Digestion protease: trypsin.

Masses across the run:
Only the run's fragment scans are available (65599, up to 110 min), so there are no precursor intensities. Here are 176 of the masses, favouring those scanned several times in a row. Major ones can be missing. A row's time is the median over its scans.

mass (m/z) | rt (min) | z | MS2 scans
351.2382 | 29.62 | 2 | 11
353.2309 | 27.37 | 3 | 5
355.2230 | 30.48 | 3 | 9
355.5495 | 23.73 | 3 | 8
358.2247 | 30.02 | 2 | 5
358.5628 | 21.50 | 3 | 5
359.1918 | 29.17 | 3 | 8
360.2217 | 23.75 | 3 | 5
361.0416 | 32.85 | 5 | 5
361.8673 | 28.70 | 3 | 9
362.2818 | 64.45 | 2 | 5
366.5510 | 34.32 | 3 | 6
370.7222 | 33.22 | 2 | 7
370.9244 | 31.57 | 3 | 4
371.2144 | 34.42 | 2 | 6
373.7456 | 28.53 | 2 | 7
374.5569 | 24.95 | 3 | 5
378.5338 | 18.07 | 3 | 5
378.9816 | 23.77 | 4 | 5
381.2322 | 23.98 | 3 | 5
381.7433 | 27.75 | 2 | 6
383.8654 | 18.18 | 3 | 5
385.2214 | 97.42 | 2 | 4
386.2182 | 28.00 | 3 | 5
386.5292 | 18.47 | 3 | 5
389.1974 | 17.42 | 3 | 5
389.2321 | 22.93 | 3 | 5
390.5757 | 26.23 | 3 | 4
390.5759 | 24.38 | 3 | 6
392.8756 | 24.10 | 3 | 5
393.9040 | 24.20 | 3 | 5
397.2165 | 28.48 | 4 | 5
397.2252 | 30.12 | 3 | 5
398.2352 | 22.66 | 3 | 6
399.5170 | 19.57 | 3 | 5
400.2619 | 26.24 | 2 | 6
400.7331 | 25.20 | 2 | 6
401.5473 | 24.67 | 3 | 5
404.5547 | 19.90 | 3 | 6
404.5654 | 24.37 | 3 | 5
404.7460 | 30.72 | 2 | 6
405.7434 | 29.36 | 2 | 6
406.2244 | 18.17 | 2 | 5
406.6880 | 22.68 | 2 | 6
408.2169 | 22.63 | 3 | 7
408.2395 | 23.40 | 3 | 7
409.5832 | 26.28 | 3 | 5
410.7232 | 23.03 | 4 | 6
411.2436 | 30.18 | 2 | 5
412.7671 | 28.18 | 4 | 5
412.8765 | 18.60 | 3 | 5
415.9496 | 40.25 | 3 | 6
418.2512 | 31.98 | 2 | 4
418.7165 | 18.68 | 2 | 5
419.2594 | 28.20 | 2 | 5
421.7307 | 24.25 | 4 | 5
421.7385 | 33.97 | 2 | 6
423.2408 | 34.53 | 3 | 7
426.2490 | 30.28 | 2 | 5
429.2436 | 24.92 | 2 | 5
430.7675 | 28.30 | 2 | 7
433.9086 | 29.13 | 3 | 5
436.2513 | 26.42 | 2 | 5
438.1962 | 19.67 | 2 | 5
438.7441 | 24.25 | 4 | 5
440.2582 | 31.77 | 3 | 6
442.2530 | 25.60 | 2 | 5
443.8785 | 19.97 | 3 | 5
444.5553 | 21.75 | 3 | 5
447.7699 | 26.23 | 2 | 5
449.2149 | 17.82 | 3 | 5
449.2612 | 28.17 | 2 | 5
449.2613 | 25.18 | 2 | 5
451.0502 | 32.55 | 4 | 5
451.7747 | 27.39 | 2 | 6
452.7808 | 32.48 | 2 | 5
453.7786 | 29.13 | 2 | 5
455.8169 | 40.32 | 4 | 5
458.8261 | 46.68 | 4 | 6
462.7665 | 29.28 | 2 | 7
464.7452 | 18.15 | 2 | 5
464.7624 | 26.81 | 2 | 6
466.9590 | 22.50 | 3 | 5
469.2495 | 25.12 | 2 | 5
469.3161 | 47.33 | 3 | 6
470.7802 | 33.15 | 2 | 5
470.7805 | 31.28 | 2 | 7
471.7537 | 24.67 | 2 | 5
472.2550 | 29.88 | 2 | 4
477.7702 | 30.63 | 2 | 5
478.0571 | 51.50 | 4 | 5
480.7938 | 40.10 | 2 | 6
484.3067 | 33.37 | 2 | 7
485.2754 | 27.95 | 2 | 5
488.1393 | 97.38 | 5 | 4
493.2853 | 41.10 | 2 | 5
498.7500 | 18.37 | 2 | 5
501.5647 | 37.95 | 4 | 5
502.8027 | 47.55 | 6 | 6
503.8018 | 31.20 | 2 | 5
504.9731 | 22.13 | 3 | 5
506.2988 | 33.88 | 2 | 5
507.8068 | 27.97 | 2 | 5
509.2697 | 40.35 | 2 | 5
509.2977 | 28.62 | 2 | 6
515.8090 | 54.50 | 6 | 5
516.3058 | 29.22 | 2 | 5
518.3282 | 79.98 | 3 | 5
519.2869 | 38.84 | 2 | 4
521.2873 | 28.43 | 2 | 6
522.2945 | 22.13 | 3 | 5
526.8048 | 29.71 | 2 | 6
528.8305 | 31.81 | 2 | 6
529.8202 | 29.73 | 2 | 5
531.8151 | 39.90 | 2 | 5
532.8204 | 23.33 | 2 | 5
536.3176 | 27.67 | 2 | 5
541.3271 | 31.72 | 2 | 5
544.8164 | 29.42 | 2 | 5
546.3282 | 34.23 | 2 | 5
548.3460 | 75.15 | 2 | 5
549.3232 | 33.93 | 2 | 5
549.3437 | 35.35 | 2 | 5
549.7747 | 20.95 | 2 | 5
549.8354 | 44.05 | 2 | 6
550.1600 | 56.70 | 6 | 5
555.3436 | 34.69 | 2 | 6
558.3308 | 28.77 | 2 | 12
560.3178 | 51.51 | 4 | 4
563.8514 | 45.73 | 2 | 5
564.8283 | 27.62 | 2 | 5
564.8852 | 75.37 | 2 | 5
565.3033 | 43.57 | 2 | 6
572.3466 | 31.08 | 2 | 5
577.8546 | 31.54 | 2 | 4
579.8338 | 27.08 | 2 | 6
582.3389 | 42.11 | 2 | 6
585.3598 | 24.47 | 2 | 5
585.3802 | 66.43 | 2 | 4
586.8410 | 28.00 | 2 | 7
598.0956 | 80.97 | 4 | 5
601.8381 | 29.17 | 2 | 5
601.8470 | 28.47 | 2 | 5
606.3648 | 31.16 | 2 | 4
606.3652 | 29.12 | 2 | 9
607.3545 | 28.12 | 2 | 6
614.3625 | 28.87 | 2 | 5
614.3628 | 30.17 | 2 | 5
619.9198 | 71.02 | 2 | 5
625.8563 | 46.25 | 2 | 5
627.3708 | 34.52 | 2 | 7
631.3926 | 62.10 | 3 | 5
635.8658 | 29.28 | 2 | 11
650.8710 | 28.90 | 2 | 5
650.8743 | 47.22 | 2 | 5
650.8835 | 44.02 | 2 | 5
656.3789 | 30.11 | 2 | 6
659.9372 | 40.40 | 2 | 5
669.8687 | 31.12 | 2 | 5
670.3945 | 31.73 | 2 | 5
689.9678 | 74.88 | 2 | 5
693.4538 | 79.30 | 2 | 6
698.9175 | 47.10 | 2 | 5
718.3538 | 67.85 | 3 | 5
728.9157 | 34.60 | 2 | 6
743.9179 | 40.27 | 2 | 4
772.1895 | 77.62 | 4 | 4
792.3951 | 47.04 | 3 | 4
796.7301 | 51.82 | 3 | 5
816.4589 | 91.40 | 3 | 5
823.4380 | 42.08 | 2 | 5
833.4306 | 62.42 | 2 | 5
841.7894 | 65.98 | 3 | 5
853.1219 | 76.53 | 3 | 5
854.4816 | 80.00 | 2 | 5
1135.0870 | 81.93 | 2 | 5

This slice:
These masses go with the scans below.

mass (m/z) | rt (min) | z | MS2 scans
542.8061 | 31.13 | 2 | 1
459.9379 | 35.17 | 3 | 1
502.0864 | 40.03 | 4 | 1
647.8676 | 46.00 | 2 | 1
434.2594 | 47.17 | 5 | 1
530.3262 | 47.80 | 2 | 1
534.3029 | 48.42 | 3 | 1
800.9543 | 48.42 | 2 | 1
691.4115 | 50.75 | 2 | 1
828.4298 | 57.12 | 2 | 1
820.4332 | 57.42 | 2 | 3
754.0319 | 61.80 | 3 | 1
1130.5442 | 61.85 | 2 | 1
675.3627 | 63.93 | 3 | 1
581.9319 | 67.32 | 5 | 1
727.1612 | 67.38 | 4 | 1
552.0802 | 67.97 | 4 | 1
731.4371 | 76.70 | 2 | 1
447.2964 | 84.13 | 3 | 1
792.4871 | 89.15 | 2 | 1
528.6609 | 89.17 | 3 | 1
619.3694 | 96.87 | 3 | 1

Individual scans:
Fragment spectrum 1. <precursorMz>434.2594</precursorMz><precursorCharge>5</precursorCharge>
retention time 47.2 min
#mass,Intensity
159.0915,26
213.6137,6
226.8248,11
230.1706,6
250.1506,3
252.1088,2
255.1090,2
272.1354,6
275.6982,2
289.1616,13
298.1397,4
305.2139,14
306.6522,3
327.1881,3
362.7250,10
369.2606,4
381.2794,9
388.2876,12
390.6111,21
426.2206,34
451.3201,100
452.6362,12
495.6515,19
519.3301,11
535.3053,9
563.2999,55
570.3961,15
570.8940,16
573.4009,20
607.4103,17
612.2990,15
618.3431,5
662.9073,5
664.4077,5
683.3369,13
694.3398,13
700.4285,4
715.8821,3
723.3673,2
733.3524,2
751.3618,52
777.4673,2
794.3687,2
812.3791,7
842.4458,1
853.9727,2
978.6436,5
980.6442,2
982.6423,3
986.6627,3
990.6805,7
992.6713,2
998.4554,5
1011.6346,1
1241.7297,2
What it could be: {"[+304.2071]-K[+304.2071]K[+304.2071]WEAWHNR": "99%"}
Matched peaks: 289.1616 -> y2, 426.2206 -> y3, 213.6137 -> y3^2, 612.2990 -> y4, 306.6522 -> y4^2, 683.3369 -> y5, 812.3791 -> y6, 998.4554 -> y7, 715.8821 -> y8^2, 369.2606 -> b1^2, 390.6111 -> b2^3, 452.6362 -> b3^3, 495.6515 -> b4^3, 519.3301 -> b5^3, 272.1354 -> y2-NH3, 298.1397 -> y4-NH3^2, 794.3687 -> y6-H2O, 159.0915 -> immonium W, 305.2139 -> intact tag

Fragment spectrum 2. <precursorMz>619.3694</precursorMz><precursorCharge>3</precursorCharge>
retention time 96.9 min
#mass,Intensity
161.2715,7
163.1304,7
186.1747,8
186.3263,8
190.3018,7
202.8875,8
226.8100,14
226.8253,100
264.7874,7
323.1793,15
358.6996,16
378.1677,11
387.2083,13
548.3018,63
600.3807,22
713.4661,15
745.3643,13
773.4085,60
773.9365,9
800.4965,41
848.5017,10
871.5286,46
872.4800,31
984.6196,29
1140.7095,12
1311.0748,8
What it could be: {"[+304.2071]-ENPAGVIASLAQILR": "99%"}
Matched peaks: 600.3807 -> y5, 713.4661 -> y6, 800.4965 -> y7, 871.5286 -> y8, 984.6196 -> y9, 1140.7095 -> y11, 548.3018 -> b2, 773.4085 -> b5, 872.4800 -> b6

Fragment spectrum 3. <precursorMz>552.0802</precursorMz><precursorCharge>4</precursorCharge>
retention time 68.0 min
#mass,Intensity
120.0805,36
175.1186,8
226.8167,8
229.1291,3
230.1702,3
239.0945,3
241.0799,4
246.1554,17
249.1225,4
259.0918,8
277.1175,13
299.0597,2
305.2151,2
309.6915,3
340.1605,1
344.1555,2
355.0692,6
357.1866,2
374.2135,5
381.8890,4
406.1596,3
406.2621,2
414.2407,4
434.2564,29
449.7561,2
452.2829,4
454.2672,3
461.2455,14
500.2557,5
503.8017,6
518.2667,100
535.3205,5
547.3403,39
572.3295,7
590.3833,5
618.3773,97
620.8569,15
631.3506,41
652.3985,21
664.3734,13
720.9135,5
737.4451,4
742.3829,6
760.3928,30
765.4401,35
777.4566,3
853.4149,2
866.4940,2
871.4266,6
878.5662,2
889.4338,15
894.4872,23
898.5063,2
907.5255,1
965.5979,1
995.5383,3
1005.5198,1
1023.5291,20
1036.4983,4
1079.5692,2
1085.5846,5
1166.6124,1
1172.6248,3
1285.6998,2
What it could be: {"[+304.2071]-FTVLISPHVNK[+304.2071]DAR": "99%"}
Matched peaks: 175.1186 -> y1, 246.1554 -> y2, 907.5255 -> y5, 454.2672 -> y5^2, 503.8017 -> y6^2, 572.3295 -> y7^2, 381.8890 -> y7^3, 620.8569 -> y8^2, 414.2407 -> y8^3, 664.3734 -> y9^2, 720.9135 -> y10^2, 777.4566 -> y11^2, 452.2829 -> b1, 652.3985 -> b3, 878.5662 -> b5, 965.5979 -> b6, 229.1291 -> y2-NH3, 344.1555 -> y3-NH3, 535.3205 -> b2-H2O, 120.0805 -> immonium F, 305.2151 -> intact tag
Probable co-eluting peptide: [+304.2071]-EIAFEELGSQAR (3+), giving 374.2135 -> y3, 461.2455 -> y4, 518.2667 -> y5, 547.3403 -> b2, 618.3773 -> b3, 631.3506 -> y6, 760.3928 -> y7, 765.4401 -> b4, 889.4338 -> y8, 894.4872 -> b5, 1023.5291 -> b6, 1036.4983 -> y9

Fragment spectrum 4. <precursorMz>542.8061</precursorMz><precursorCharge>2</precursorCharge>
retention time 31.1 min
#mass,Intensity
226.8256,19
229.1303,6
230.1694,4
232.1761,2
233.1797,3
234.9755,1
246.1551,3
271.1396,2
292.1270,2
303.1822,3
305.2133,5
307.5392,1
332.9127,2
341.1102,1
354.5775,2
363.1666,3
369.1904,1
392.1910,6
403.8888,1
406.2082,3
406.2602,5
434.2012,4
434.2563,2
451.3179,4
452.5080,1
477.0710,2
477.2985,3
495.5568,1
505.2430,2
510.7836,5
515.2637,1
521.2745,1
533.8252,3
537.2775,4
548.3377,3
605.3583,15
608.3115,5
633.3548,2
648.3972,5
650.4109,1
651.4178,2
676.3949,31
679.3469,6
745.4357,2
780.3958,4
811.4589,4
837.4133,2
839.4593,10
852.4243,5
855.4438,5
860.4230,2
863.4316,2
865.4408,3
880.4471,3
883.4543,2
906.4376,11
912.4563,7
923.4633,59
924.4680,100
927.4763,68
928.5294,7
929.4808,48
What it could be: {"[+304.2071]-TAAGAYAR": "99%"}
Matched peaks: 246.1551 -> y2, 537.2775 -> y5, 608.3115 -> y6, 679.3469 -> y7, 406.2602 -> b1, 477.2985 -> b2, 548.3377 -> b3, 605.3583 -> b4, 676.3949 -> b5, 839.4593 -> b6, 229.1303 -> y2-NH3, 392.1910 -> y3-NH3, 648.3972 -> a5, 811.4589 -> a6, 305.2133 -> intact tag

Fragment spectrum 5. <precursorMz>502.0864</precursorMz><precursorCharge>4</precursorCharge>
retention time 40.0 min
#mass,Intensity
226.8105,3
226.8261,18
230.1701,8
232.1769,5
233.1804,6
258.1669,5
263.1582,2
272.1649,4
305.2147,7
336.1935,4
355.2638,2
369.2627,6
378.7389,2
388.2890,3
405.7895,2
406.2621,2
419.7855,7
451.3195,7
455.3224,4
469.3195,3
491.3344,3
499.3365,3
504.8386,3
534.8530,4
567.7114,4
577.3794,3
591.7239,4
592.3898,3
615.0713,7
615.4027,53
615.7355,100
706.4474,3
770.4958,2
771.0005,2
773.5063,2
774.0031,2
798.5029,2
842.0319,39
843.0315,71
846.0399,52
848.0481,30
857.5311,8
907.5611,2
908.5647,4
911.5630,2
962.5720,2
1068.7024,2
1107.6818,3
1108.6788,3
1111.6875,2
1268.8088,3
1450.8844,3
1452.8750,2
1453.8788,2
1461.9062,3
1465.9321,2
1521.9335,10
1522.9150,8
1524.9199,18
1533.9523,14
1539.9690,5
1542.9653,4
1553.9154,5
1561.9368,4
What it could be: {"[+304.2071]-K[+304.2071]TVANK[+304.2071]K[+304.2071]": "90%"}
Matched peaks: 451.3195 -> y1, 499.3365 -> y3^2, 1068.7024 -> y4, 534.8530 -> y4^2, 1268.8088 -> y6, 369.2627 -> b1^2, 419.7855 -> b2^2, 469.3195 -> b3^2, 504.8386 -> b4^2, 305.2147 -> intact tag

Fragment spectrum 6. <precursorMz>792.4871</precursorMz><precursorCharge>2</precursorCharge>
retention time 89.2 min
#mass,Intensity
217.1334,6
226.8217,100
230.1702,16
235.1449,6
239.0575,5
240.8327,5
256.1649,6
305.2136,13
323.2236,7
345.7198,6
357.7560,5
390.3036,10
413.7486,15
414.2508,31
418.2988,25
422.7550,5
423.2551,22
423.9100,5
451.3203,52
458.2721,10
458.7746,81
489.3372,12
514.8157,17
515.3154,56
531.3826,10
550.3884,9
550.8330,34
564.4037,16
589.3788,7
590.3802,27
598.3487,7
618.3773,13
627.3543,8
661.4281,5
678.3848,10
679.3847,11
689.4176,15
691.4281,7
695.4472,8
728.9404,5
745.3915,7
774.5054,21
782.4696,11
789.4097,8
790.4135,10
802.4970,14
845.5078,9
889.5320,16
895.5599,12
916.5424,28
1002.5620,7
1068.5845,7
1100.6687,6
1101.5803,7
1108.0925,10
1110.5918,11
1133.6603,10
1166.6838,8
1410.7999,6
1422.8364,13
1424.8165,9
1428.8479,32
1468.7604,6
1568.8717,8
What it could be: {"[+304.2071]-LAEALSMLK[+304.2071]": "99%"}
Matched peaks: 451.3203 -> y1, 564.4037 -> y2, 695.4472 -> y3, 782.4696 -> y4, 895.5599 -> y5, 1166.6838 -> y8, 418.2988 -> b1, 489.3372 -> b2, 618.3773 -> b3, 689.4176 -> b4, 802.4970 -> b5, 889.5320 -> b6, 1133.6603 -> b8, 1002.5620 -> b7-H2O, 390.3036 -> a1, 590.3802 -> a3, 774.5054 -> a5, 305.2136 -> intact tag

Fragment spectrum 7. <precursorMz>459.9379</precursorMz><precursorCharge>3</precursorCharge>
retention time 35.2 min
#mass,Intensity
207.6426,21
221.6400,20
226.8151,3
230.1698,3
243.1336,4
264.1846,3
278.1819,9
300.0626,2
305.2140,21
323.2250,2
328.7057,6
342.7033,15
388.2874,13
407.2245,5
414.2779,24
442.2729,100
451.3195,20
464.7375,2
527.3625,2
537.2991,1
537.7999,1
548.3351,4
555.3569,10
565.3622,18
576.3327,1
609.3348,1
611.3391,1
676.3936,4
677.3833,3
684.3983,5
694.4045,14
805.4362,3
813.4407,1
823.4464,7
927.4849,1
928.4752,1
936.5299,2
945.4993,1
What it could be: {"VVRSLEDQK[+304.2071]": "90%"}
Matched peaks: 451.3195 -> y1, 694.4045 -> y3, 823.4464 -> y4, 936.5299 -> y5, 442.2729 -> b4, 221.6400 -> b4^2, 555.3569 -> b5, 278.1819 -> b5^2, 684.3983 -> b6, 342.7033 -> b6^2, 927.4849 -> b8, 676.3936 -> y3-H2O, 677.3833 -> y3-NH3, 805.4362 -> y4-H2O, 414.2779 -> a4, 527.3625 -> a5, 243.1336 -> internal-LE, 305.2140 -> intact tag

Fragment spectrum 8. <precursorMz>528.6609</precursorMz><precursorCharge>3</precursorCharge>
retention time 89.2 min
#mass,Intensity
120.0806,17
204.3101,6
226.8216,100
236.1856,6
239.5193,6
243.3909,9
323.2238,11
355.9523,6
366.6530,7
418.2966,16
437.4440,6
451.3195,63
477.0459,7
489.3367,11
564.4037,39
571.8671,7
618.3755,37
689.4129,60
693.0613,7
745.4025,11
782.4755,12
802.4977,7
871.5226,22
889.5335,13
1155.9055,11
The same neutral mass as scan 6, at another charge and at about the same time. The peaks in common include scan 6's b2, b3, b4, b5, b6, y1, y2 and y4.
What it could be: {"[+304.2071]-LAEALSMLK[+304.2071]": "99%"}
Matched peaks: 451.3195 -> y1, 564.4037 -> y2, 782.4755 -> y4, 418.2966 -> b1, 489.3367 -> b2, 618.3755 -> b3, 689.4129 -> b4, 802.4977 -> b5, 889.5335 -> b6, 871.5226 -> b6-H2O

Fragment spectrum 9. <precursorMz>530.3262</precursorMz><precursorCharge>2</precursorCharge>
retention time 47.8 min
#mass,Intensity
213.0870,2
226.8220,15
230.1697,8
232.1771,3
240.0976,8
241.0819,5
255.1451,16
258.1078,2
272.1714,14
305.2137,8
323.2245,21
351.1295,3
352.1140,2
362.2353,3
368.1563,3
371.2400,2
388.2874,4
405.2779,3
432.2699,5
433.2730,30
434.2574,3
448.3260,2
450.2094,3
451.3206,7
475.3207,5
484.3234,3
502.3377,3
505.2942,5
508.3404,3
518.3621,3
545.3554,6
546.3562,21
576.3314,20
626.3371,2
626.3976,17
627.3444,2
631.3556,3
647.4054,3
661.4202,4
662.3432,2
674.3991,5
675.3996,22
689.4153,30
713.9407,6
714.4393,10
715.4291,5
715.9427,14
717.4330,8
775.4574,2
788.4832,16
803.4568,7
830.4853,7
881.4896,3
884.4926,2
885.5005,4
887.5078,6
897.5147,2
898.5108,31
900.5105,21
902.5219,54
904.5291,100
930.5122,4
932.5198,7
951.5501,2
What it could be: {"[+304.2071]-EAALVPR": "95%"}
Matched peaks: 272.1714 -> y2, 371.2400 -> y3, 484.3234 -> y4, 626.3976 -> y6, 434.2574 -> b1, 505.2942 -> b2, 576.3314 -> b3, 689.4153 -> b4, 788.4832 -> b5, 255.1451 -> y2-NH3, 661.4202 -> a4, 305.2137 -> intact tag

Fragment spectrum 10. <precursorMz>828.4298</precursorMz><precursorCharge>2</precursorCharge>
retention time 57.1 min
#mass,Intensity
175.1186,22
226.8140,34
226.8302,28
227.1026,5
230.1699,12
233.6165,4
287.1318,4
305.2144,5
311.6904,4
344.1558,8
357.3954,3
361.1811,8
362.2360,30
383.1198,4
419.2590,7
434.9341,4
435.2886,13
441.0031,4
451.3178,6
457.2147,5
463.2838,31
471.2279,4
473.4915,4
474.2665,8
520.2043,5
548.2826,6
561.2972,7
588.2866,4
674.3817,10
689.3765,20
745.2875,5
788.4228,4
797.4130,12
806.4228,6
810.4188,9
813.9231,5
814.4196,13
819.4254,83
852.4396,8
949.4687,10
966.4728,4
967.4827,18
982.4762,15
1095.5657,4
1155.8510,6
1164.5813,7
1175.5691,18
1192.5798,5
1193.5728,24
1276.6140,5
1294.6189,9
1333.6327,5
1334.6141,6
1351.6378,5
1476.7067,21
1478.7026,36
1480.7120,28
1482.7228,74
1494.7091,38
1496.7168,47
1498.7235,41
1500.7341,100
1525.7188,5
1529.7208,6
What it could be: none found

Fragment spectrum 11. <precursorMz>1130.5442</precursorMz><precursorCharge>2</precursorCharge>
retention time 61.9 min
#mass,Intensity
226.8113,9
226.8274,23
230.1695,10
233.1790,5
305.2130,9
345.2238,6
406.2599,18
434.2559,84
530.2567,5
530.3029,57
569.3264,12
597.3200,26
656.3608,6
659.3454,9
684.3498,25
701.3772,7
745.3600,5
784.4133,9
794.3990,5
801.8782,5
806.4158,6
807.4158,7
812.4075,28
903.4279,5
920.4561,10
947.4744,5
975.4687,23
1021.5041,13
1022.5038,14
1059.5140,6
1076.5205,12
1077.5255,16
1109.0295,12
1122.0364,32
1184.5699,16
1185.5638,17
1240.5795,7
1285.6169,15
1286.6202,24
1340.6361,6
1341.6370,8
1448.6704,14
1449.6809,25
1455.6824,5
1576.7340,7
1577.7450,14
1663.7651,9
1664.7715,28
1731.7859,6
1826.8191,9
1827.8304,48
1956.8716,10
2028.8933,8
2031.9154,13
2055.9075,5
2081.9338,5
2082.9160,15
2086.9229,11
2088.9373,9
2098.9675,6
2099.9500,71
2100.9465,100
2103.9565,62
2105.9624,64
What it could be: {"[+304.2071]-EYSQYTYTNFEGQAVR": "99%"}
Matched peaks: 345.2238 -> y3, 530.3029 -> y5, 659.3454 -> y6, 806.4158 -> y7, 920.4561 -> y8, 1021.5041 -> y9, 1184.5699 -> y10, 1285.6169 -> y11, 1448.6704 -> y12, 1576.7340 -> y13, 1663.7651 -> y14, 1826.8191 -> y15, 434.2559 -> b1, 597.3200 -> b2, 684.3498 -> b3, 812.4075 -> b4, 975.4687 -> b5, 1076.5205 -> b6, 1340.6361 -> b8, 903.4279 -> y8-NH3, 794.3990 -> b4-H2O, 406.2599 -> a1, 569.3264 -> a2, 656.3608 -> a3, 784.4133 -> a4, 947.4744 -> a5, 1122.0364 -> p-NH3^2, 305.2130 -> intact tag, 1022.5038 -> y9 iso1, 1077.5255 -> b6 iso1, 1185.5638 -> y10 iso1, 1341.6370 -> b8 iso1

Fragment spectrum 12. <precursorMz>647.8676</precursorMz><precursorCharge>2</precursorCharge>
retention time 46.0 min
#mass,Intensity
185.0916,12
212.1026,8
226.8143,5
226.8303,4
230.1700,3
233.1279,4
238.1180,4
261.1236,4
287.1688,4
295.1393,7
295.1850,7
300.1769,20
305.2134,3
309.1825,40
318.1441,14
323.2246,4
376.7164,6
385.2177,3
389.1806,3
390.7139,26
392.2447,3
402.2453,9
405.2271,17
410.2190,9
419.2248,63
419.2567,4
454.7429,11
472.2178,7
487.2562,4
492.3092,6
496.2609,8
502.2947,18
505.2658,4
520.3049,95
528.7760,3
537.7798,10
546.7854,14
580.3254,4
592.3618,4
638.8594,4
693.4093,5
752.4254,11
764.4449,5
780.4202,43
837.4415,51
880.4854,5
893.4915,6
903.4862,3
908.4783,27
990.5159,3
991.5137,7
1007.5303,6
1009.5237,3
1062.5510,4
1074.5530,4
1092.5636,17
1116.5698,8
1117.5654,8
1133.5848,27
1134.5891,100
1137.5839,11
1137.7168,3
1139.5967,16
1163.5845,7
What it could be: {"[+304.2071]-SSLTAENLR": "90%"}
Matched peaks: 402.2453 -> y3, 903.4862 -> y8, 392.2447 -> b1, 592.3618 -> b3, 693.4093 -> b4, 764.4449 -> b5, 893.4915 -> b6, 1007.5303 -> b7, 385.2177 -> y3-NH3, 638.8594 -> p-H2O^2, 305.2134 -> intact tag

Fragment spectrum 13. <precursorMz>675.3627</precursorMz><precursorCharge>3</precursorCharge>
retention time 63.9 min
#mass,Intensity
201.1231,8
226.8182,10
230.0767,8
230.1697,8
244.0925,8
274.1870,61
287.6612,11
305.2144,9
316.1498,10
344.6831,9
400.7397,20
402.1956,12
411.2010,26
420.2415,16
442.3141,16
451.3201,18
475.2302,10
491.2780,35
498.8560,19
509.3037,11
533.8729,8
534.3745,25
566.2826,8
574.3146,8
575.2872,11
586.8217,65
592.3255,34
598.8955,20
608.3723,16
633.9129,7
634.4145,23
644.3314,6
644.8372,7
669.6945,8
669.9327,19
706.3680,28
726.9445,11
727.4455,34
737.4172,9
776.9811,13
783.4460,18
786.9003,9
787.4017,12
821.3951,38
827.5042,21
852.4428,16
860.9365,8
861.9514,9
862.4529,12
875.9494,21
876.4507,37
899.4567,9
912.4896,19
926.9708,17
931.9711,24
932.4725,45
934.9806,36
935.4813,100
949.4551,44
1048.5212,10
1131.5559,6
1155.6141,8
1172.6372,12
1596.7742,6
What it could be: {"[+304.2071]-FGVEDGSVEGLRAEVR": "90%"}
Matched peaks: 274.1870 -> y2, 400.7397 -> y7^2, 1172.6372 -> y11, 586.8217 -> y11^2, 644.3314 -> y12^2, 786.9003 -> y15^2, 509.3037 -> b2, 608.3723 -> b3, 737.4172 -> b4, 852.4428 -> b5, 875.9494 -> b14^2, 783.4460 -> y7-NH3, 912.4896 -> y8-NH3, 1155.6141 -> y11-NH3, 316.1498 -> internal-SVE, 305.2144 -> intact tag, 644.8372 -> y12^2 iso1, 787.4017 -> y15^2 iso1, 876.4507 -> b14^2 iso1
Probable co-eluting peptide: [+304.2071]-DATNDQVTVDAAEAIK[+304.2071]K[+304.2071] (4+), giving 451.3201 -> y1, 491.2780 -> b2, 592.3255 -> b3, 706.3680 -> b4, 821.3951 -> b5, 949.4551 -> b6, 1048.5212 -> b7

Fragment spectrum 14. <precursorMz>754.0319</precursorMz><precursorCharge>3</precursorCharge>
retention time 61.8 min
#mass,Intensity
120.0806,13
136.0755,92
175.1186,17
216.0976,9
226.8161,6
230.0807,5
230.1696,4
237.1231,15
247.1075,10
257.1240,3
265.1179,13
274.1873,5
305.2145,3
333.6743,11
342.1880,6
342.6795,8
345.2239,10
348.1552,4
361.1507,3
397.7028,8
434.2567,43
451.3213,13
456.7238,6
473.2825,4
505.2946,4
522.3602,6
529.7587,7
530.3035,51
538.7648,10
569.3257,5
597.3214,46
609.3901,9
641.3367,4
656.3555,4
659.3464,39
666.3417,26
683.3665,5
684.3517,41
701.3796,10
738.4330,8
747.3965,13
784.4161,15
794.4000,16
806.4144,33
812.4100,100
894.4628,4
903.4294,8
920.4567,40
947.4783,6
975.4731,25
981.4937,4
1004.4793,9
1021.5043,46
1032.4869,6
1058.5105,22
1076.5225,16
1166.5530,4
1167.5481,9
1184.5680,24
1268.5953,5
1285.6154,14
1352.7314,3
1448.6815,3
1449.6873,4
Same neutral mass as scan 11, in a different charge state and at about the same time. The peaks in common include scan 11's y5, y6, y7, y8, y9, y10, y11 and y12.
What it could be: {"[+304.2071]-EYSQYTYTNFEGQAVR": "99%"}
Matched peaks: 175.1186 -> y1, 274.1873 -> y2, 345.2239 -> y3, 473.2825 -> y4, 530.3035 -> y5, 659.3464 -> y6, 806.4144 -> y7, 920.4567 -> y8, 1021.5043 -> y9, 1184.5680 -> y10, 1285.6154 -> y11, 1448.6815 -> y12, 434.2567 -> b1, 597.3214 -> b2, 684.3517 -> b3, 812.4100 -> b4, 975.4731 -> b5, 1076.5225 -> b6, 641.3367 -> y6-H2O, 903.4294 -> y8-NH3, 1004.4793 -> y9-NH3, 1166.5530 -> y10-H2O, 1167.5481 -> y10-NH3, 1268.5953 -> y11-NH3, 666.3417 -> b3-H2O, 794.4000 -> b4-H2O, 1058.5105 -> b6-H2O, 569.3257 -> a2, 656.3555 -> a3, 784.4161 -> a4, 947.4783 -> a5, 216.0976 -> internal-SQ, 237.1231 -> internal-YT-CO, 247.1075 -> internal-YT-H2O, 257.1240 -> internal-GQA, 265.1179 -> internal-YT, 120.0806 -> immonium F, 136.0755 -> immonium Y, 305.2145 -> intact tag, 1449.6873 -> y12 iso1

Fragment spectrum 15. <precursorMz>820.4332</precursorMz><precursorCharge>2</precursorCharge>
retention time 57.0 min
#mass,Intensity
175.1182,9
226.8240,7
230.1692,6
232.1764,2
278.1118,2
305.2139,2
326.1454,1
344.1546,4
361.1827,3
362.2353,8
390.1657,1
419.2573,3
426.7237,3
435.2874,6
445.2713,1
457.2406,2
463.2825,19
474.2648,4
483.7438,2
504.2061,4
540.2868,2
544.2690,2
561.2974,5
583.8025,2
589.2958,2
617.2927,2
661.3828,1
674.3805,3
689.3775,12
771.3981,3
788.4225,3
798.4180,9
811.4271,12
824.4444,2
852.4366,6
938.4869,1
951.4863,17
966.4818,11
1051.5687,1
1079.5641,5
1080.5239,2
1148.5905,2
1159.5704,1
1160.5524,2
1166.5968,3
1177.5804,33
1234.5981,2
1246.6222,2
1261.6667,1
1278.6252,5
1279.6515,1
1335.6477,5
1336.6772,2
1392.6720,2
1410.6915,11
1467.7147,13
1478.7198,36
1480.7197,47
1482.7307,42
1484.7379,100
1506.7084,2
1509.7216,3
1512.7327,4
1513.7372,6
What it could be: {"[+304.2071]-GTPEYNISLGER": "99%"}
Matched peaks: 175.1182 -> y1, 361.1827 -> y3, 474.2648 -> y4, 561.2974 -> y5, 674.3805 -> y6, 788.4225 -> y7, 951.4863 -> y8, 1080.5239 -> y9, 1177.5804 -> y10, 589.2958 -> y10^2, 1278.6252 -> y11, 362.2353 -> b1, 463.2825 -> b2, 689.3775 -> b4, 852.4366 -> b5, 966.4818 -> b6, 1079.5641 -> b7, 1166.5968 -> b8, 344.1546 -> y3-NH3, 457.2406 -> y4-NH3, 544.2690 -> y5-NH3, 771.3981 -> y7-NH3, 1159.5704 -> y10-H2O, 1160.5524 -> y10-NH3, 445.2713 -> b2-H2O, 1148.5905 -> b8-H2O, 1261.6667 -> b9-H2O, 435.2874 -> a2, 661.3828 -> a4, 824.4444 -> a5, 938.4869 -> a6, 1051.5687 -> a7, 811.4271 -> p-H2O^2, 390.1657 -> internal-PEY, 504.2061 -> internal-PEYN, 617.2927 -> internal-PEYNI, 305.2139 -> intact tag

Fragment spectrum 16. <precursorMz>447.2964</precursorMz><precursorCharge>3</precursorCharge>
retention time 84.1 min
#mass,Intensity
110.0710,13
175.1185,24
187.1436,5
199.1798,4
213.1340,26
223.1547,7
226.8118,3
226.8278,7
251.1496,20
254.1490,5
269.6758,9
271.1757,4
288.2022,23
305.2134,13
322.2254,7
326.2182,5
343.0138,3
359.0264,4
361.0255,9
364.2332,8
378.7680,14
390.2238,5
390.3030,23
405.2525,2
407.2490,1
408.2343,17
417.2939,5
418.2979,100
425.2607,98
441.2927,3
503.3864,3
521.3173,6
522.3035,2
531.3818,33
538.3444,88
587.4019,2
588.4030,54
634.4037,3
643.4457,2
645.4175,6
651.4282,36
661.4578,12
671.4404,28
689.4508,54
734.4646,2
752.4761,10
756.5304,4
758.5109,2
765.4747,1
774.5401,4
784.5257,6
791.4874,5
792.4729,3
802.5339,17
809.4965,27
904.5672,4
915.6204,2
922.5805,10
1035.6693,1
What it could be: {"[+304.2071]-LLGTLIHLR": "99%"}
Matched peaks: 175.1185 -> y1, 288.2022 -> y2, 425.2607 -> y3, 213.1340 -> y3^2, 538.3444 -> y4, 269.6758 -> y4^2, 651.4282 -> y5, 326.2182 -> y5^2, 752.4761 -> y6, 809.4965 -> y7, 405.2525 -> y7^2, 922.5805 -> y8, 418.2979 -> b1, 531.3818 -> b2, 588.4030 -> b3, 689.4508 -> b4, 802.5339 -> b5, 915.6204 -> b6, 271.1757 -> y2-NH3, 407.2490 -> y3-H2O, 408.2343 -> y3-NH3, 521.3173 -> y4-NH3, 634.4037 -> y5-NH3, 734.4646 -> y6-H2O, 791.4874 -> y7-H2O, 792.4729 -> y7-NH3, 904.5672 -> y8-H2O, 671.4404 -> b4-H2O, 784.5257 -> b5-H2O, 390.3030 -> a1, 503.3864 -> a2, 661.4578 -> a4, 774.5401 -> a5, 441.2927 -> p-H2O^3, 223.1547 -> internal-IH-CO, 251.1496 -> internal-IH, 364.2332 -> internal-LIH, 110.0710 -> immonium H, 305.2134 -> intact tag

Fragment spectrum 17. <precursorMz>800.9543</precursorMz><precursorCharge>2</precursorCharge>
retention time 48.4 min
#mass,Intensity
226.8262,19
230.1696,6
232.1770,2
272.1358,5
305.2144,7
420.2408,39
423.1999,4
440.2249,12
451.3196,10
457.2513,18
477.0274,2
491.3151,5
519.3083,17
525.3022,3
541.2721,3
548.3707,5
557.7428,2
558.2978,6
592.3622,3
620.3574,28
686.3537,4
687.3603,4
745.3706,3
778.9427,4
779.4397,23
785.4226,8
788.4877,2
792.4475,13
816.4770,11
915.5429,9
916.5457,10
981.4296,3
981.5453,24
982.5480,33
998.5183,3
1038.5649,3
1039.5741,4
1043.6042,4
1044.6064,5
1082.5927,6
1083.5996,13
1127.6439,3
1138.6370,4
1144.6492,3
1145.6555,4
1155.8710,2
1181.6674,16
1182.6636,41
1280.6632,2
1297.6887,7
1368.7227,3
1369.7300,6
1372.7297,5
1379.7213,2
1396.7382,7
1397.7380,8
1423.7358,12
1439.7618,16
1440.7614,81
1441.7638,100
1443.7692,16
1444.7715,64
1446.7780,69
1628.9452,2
What it could be: {"[+304.2071]-DVTPVVQTPANR": "99%"}
Matched peaks: 457.2513 -> y4, 558.2978 -> y5, 686.3537 -> y6, 785.4226 -> y7, 981.5453 -> y9, 1082.5927 -> y10, 1181.6674 -> y11, 420.2408 -> b1, 519.3083 -> b2, 620.3574 -> b3, 816.4770 -> b5, 915.5429 -> b6, 1043.6042 -> b7, 1144.6492 -> b8, 272.1358 -> y2-NH3, 440.2249 -> y4-NH3, 541.2721 -> y5-NH3, 491.3151 -> a2, 592.3622 -> a3, 525.3022 -> internal-PVVQT, 305.2144 -> intact tag, 916.5457 -> b6 iso1, 1044.6064 -> b7 iso1

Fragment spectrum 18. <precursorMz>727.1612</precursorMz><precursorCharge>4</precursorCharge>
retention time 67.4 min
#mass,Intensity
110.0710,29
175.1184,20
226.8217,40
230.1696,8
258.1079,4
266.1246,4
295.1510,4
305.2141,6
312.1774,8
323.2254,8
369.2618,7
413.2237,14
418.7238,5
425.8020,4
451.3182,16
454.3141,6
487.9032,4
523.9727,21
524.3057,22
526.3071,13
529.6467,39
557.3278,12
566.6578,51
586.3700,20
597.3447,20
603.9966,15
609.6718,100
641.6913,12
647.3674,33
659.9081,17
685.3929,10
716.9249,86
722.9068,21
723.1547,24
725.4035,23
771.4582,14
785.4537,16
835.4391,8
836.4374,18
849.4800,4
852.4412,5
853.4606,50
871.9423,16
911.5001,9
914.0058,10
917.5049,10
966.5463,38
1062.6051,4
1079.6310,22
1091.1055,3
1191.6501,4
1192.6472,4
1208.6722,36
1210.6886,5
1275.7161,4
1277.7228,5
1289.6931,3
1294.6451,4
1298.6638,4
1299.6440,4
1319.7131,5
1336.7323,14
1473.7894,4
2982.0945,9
What it could be: {"[+304.2071]-K[+304.2071]LGYTFNHQELLQQALTHR": "99%"}
Matched peaks: 175.1184 -> y1, 312.1774 -> y2, 413.2237 -> y3, 526.3071 -> y4, 597.3447 -> y5, 725.4035 -> y6, 853.4606 -> y7, 966.5463 -> y8, 1079.6310 -> y9, 1208.6722 -> y10, 1336.7323 -> y11, 1473.7894 -> y12, 369.2618 -> b1^2, 425.8020 -> b2^2, 454.3141 -> b3^2, 586.3700 -> b5^2, 659.9081 -> b6^2, 716.9249 -> b7^2, 785.4537 -> b8^2, 523.9727 -> b8^3, 849.4800 -> b9^2, 566.6578 -> b9^3, 914.0058 -> b10^2, 609.6718 -> b10^3, 647.3674 -> b11^3, 295.1510 -> y2-NH3, 836.4374 -> y7-NH3, 418.7238 -> y7-NH3^2, 1062.6051 -> y9-NH3, 1191.6501 -> y10-NH3, 1319.7131 -> y11-NH3, 722.9068 -> p-NH3^4, 258.1079 -> internal-QE, 266.1246 -> internal-HQ, 110.0710 -> immonium H, 305.2141 -> intact tag, 524.3057 -> b8^3 iso1, 723.1547 -> p-NH3^4 iso1, 1192.6472 -> y10-NH3 iso1

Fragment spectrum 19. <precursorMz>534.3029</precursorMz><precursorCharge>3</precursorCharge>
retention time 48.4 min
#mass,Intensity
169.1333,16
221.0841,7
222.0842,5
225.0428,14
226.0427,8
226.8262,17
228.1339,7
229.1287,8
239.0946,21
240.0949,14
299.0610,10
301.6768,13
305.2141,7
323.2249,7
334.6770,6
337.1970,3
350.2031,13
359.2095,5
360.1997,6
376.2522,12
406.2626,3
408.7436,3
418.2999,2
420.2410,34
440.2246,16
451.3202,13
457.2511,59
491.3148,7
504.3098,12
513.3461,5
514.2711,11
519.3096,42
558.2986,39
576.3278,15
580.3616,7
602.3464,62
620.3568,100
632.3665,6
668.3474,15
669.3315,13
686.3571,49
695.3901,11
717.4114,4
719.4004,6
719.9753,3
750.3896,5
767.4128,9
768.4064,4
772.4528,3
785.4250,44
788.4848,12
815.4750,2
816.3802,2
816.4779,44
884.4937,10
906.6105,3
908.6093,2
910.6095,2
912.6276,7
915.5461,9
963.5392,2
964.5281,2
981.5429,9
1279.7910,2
The same neutral mass as scan 17, in a different charge state and at about the same time. The peaks in common include scan 17's b3, b5, b6, y4, y5, y6, y7 and y9.
What it could be: {"[+304.2071]-DVTPVVQTPANR": "99%"}
Matched peaks: 360.1997 -> y3, 457.2511 -> y4, 229.1287 -> y4^2, 558.2986 -> y5, 686.3571 -> y6, 785.4250 -> y7, 884.4937 -> y8, 981.5429 -> y9, 420.2410 -> b1, 519.3096 -> b2, 620.3568 -> b3, 717.4114 -> b4, 816.4779 -> b5, 915.5461 -> b6, 440.2246 -> y4-NH3, 668.3474 -> y6-H2O, 669.3315 -> y6-NH3, 334.6770 -> y6-H2O^2, 767.4128 -> y7-H2O, 768.4064 -> y7-NH3, 963.5392 -> y9-H2O, 964.5281 -> y9-NH3, 602.3464 -> b3-H2O, 491.3148 -> a2, 788.4848 -> a5, 228.1339 -> internal-VQ, 305.2141 -> intact tag

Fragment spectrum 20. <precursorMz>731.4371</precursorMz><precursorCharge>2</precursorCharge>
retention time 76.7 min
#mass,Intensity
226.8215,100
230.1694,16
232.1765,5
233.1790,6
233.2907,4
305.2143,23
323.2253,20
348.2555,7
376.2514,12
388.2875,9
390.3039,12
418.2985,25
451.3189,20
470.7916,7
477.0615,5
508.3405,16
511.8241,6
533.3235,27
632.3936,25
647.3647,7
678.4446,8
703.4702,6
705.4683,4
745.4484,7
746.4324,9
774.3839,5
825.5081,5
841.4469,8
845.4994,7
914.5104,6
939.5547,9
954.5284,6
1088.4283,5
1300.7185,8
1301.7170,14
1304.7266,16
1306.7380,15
What it could be: {"[+304.2071]-AFNFGIGK[+304.2071]": "98%"}
Matched peaks: 451.3189 -> y1, 508.3405 -> y2, 678.4446 -> y4, 825.5081 -> y5, 939.5547 -> y6, 376.2514 -> b1, 841.4469 -> b5, 954.5284 -> b6, 348.2555 -> a1, 305.2143 -> intact tag

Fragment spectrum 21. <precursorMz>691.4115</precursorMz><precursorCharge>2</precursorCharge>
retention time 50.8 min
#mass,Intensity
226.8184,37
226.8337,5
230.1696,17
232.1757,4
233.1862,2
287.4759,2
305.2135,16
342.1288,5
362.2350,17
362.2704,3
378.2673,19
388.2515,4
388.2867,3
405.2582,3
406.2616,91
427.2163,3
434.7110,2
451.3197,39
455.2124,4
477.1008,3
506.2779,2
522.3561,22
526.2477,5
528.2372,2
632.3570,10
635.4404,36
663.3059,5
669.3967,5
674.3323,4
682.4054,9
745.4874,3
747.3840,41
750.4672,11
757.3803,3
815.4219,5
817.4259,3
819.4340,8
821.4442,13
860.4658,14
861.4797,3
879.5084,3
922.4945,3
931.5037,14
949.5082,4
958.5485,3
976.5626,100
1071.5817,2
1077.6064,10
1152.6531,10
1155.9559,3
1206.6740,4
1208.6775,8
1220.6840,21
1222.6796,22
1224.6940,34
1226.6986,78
What it could be: {"[+304.2071]-TPEDLAK[+304.2071]": "99%"}
Matched peaks: 451.3197 -> y1, 522.3561 -> y2, 635.4404 -> y3, 750.4672 -> y4, 879.5084 -> y5, 976.5626 -> y6, 406.2616 -> b1, 632.3570 -> b3, 747.3840 -> b4, 860.4658 -> b5, 931.5037 -> b6, 958.5485 -> y6-H2O, 378.2673 -> a1, 682.4054 -> p-H2O^2, 342.1288 -> internal-PED, 455.2124 -> internal-PEDL, 526.2477 -> internal-PEDLA, 305.2135 -> intact tag

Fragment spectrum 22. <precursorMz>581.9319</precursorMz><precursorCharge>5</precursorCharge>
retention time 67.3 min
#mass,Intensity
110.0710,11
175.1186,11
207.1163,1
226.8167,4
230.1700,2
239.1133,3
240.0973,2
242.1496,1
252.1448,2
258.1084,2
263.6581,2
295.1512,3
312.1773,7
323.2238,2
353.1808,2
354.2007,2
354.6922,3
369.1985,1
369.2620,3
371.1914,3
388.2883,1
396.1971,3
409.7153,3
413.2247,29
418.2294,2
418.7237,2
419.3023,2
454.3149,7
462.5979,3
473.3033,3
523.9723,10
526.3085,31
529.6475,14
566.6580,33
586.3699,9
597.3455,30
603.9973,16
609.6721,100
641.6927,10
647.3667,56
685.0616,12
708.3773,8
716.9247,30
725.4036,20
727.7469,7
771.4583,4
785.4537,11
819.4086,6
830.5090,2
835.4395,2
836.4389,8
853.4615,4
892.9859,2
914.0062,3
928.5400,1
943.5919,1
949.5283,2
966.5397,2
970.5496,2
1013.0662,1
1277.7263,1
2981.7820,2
The same neutral mass as scan 18, at another charge and at about the same time. Recurring here: scan 18's y1, y2, y3, y4, y5, y6, y7 and y8.
What it could be: {"[+304.2071]-K[+304.2071]LGYTFNHQELLQQALTHR": "99%"}
Matched peaks: 175.1186 -> y1, 312.1773 -> y2, 413.2247 -> y3, 207.1163 -> y3^2, 526.3085 -> y4, 263.6581 -> y4^2, 597.3455 -> y5, 725.4036 -> y6, 853.4615 -> y7, 966.5397 -> y8, 369.2620 -> b1^2, 454.3149 -> b3^2, 586.3699 -> b5^2, 716.9247 -> b7^2, 785.4537 -> b8^2, 523.9723 -> b8^3, 566.6580 -> b9^3, 914.0062 -> b10^2, 609.6721 -> b10^3, 970.5496 -> b11^2, 647.3667 -> b11^3, 685.0616 -> b12^3, 727.7469 -> b13^3, 295.1512 -> y2-NH3, 396.1971 -> y3-NH3, 708.3773 -> y6-NH3, 354.2007 -> y6-H2O^2, 354.6922 -> y6-NH3^2, 836.4389 -> y7-NH3, 418.2294 -> y7-H2O^2, 418.7237 -> y7-NH3^2, 949.5283 -> y8-NH3, 239.1133 -> internal-TH, 240.0973 -> internal-QE-H2O, 242.1496 -> internal-LQ, 258.1084 -> internal-QE, 353.1808 -> internal-QEL-H2O, 371.1914 -> internal-QEL, 110.0710 -> immonium H

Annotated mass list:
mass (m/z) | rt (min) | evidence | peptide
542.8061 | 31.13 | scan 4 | [+304.2071]-TAAGAYAR
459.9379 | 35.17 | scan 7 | VVRSLEDQK[+304.2071]
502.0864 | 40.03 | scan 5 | [+304.2071]-K[+304.2071]TVANK[+304.2071]K[+304.2071]
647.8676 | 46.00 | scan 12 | [+304.2071]-SSLTAENLR
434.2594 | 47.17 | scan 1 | [+304.2071]-K[+304.2071]K[+304.2071]WEAWHNR
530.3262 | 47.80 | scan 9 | [+304.2071]-EAALVPR
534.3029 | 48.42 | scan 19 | [+304.2071]-DVTPVVQTPANR
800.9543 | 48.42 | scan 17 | [+304.2071]-DVTPVVQTPANR
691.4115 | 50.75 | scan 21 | [+304.2071]-TPEDLAK[+304.2071]
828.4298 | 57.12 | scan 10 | unknown
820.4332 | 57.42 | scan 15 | [+304.2071]-GTPEYNISLGER
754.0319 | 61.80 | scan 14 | [+304.2071]-EYSQYTYTNFEGQAVR
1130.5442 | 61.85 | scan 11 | [+304.2071]-EYSQYTYTNFEGQAVR
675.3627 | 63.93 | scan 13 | [+304.2071]-FGVEDGSVEGLRAEVR
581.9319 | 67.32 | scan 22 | [+304.2071]-K[+304.2071]LGYTFNHQELLQQALTHR
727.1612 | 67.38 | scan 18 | [+304.2071]-K[+304.2071]LGYTFNHQELLQQALTHR
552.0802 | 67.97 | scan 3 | [+304.2071]-FTVLISPHVNK[+304.2071]DAR
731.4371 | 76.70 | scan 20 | [+304.2071]-AFNFGIGK[+304.2071]
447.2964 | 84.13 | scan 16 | [+304.2071]-LLGTLIHLR
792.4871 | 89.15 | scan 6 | [+304.2071]-LAEALSMLK[+304.2071]
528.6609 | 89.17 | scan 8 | [+304.2071]-LAEALSMLK[+304.2071]
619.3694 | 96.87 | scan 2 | [+304.2071]-ENPAGVIASLAQILR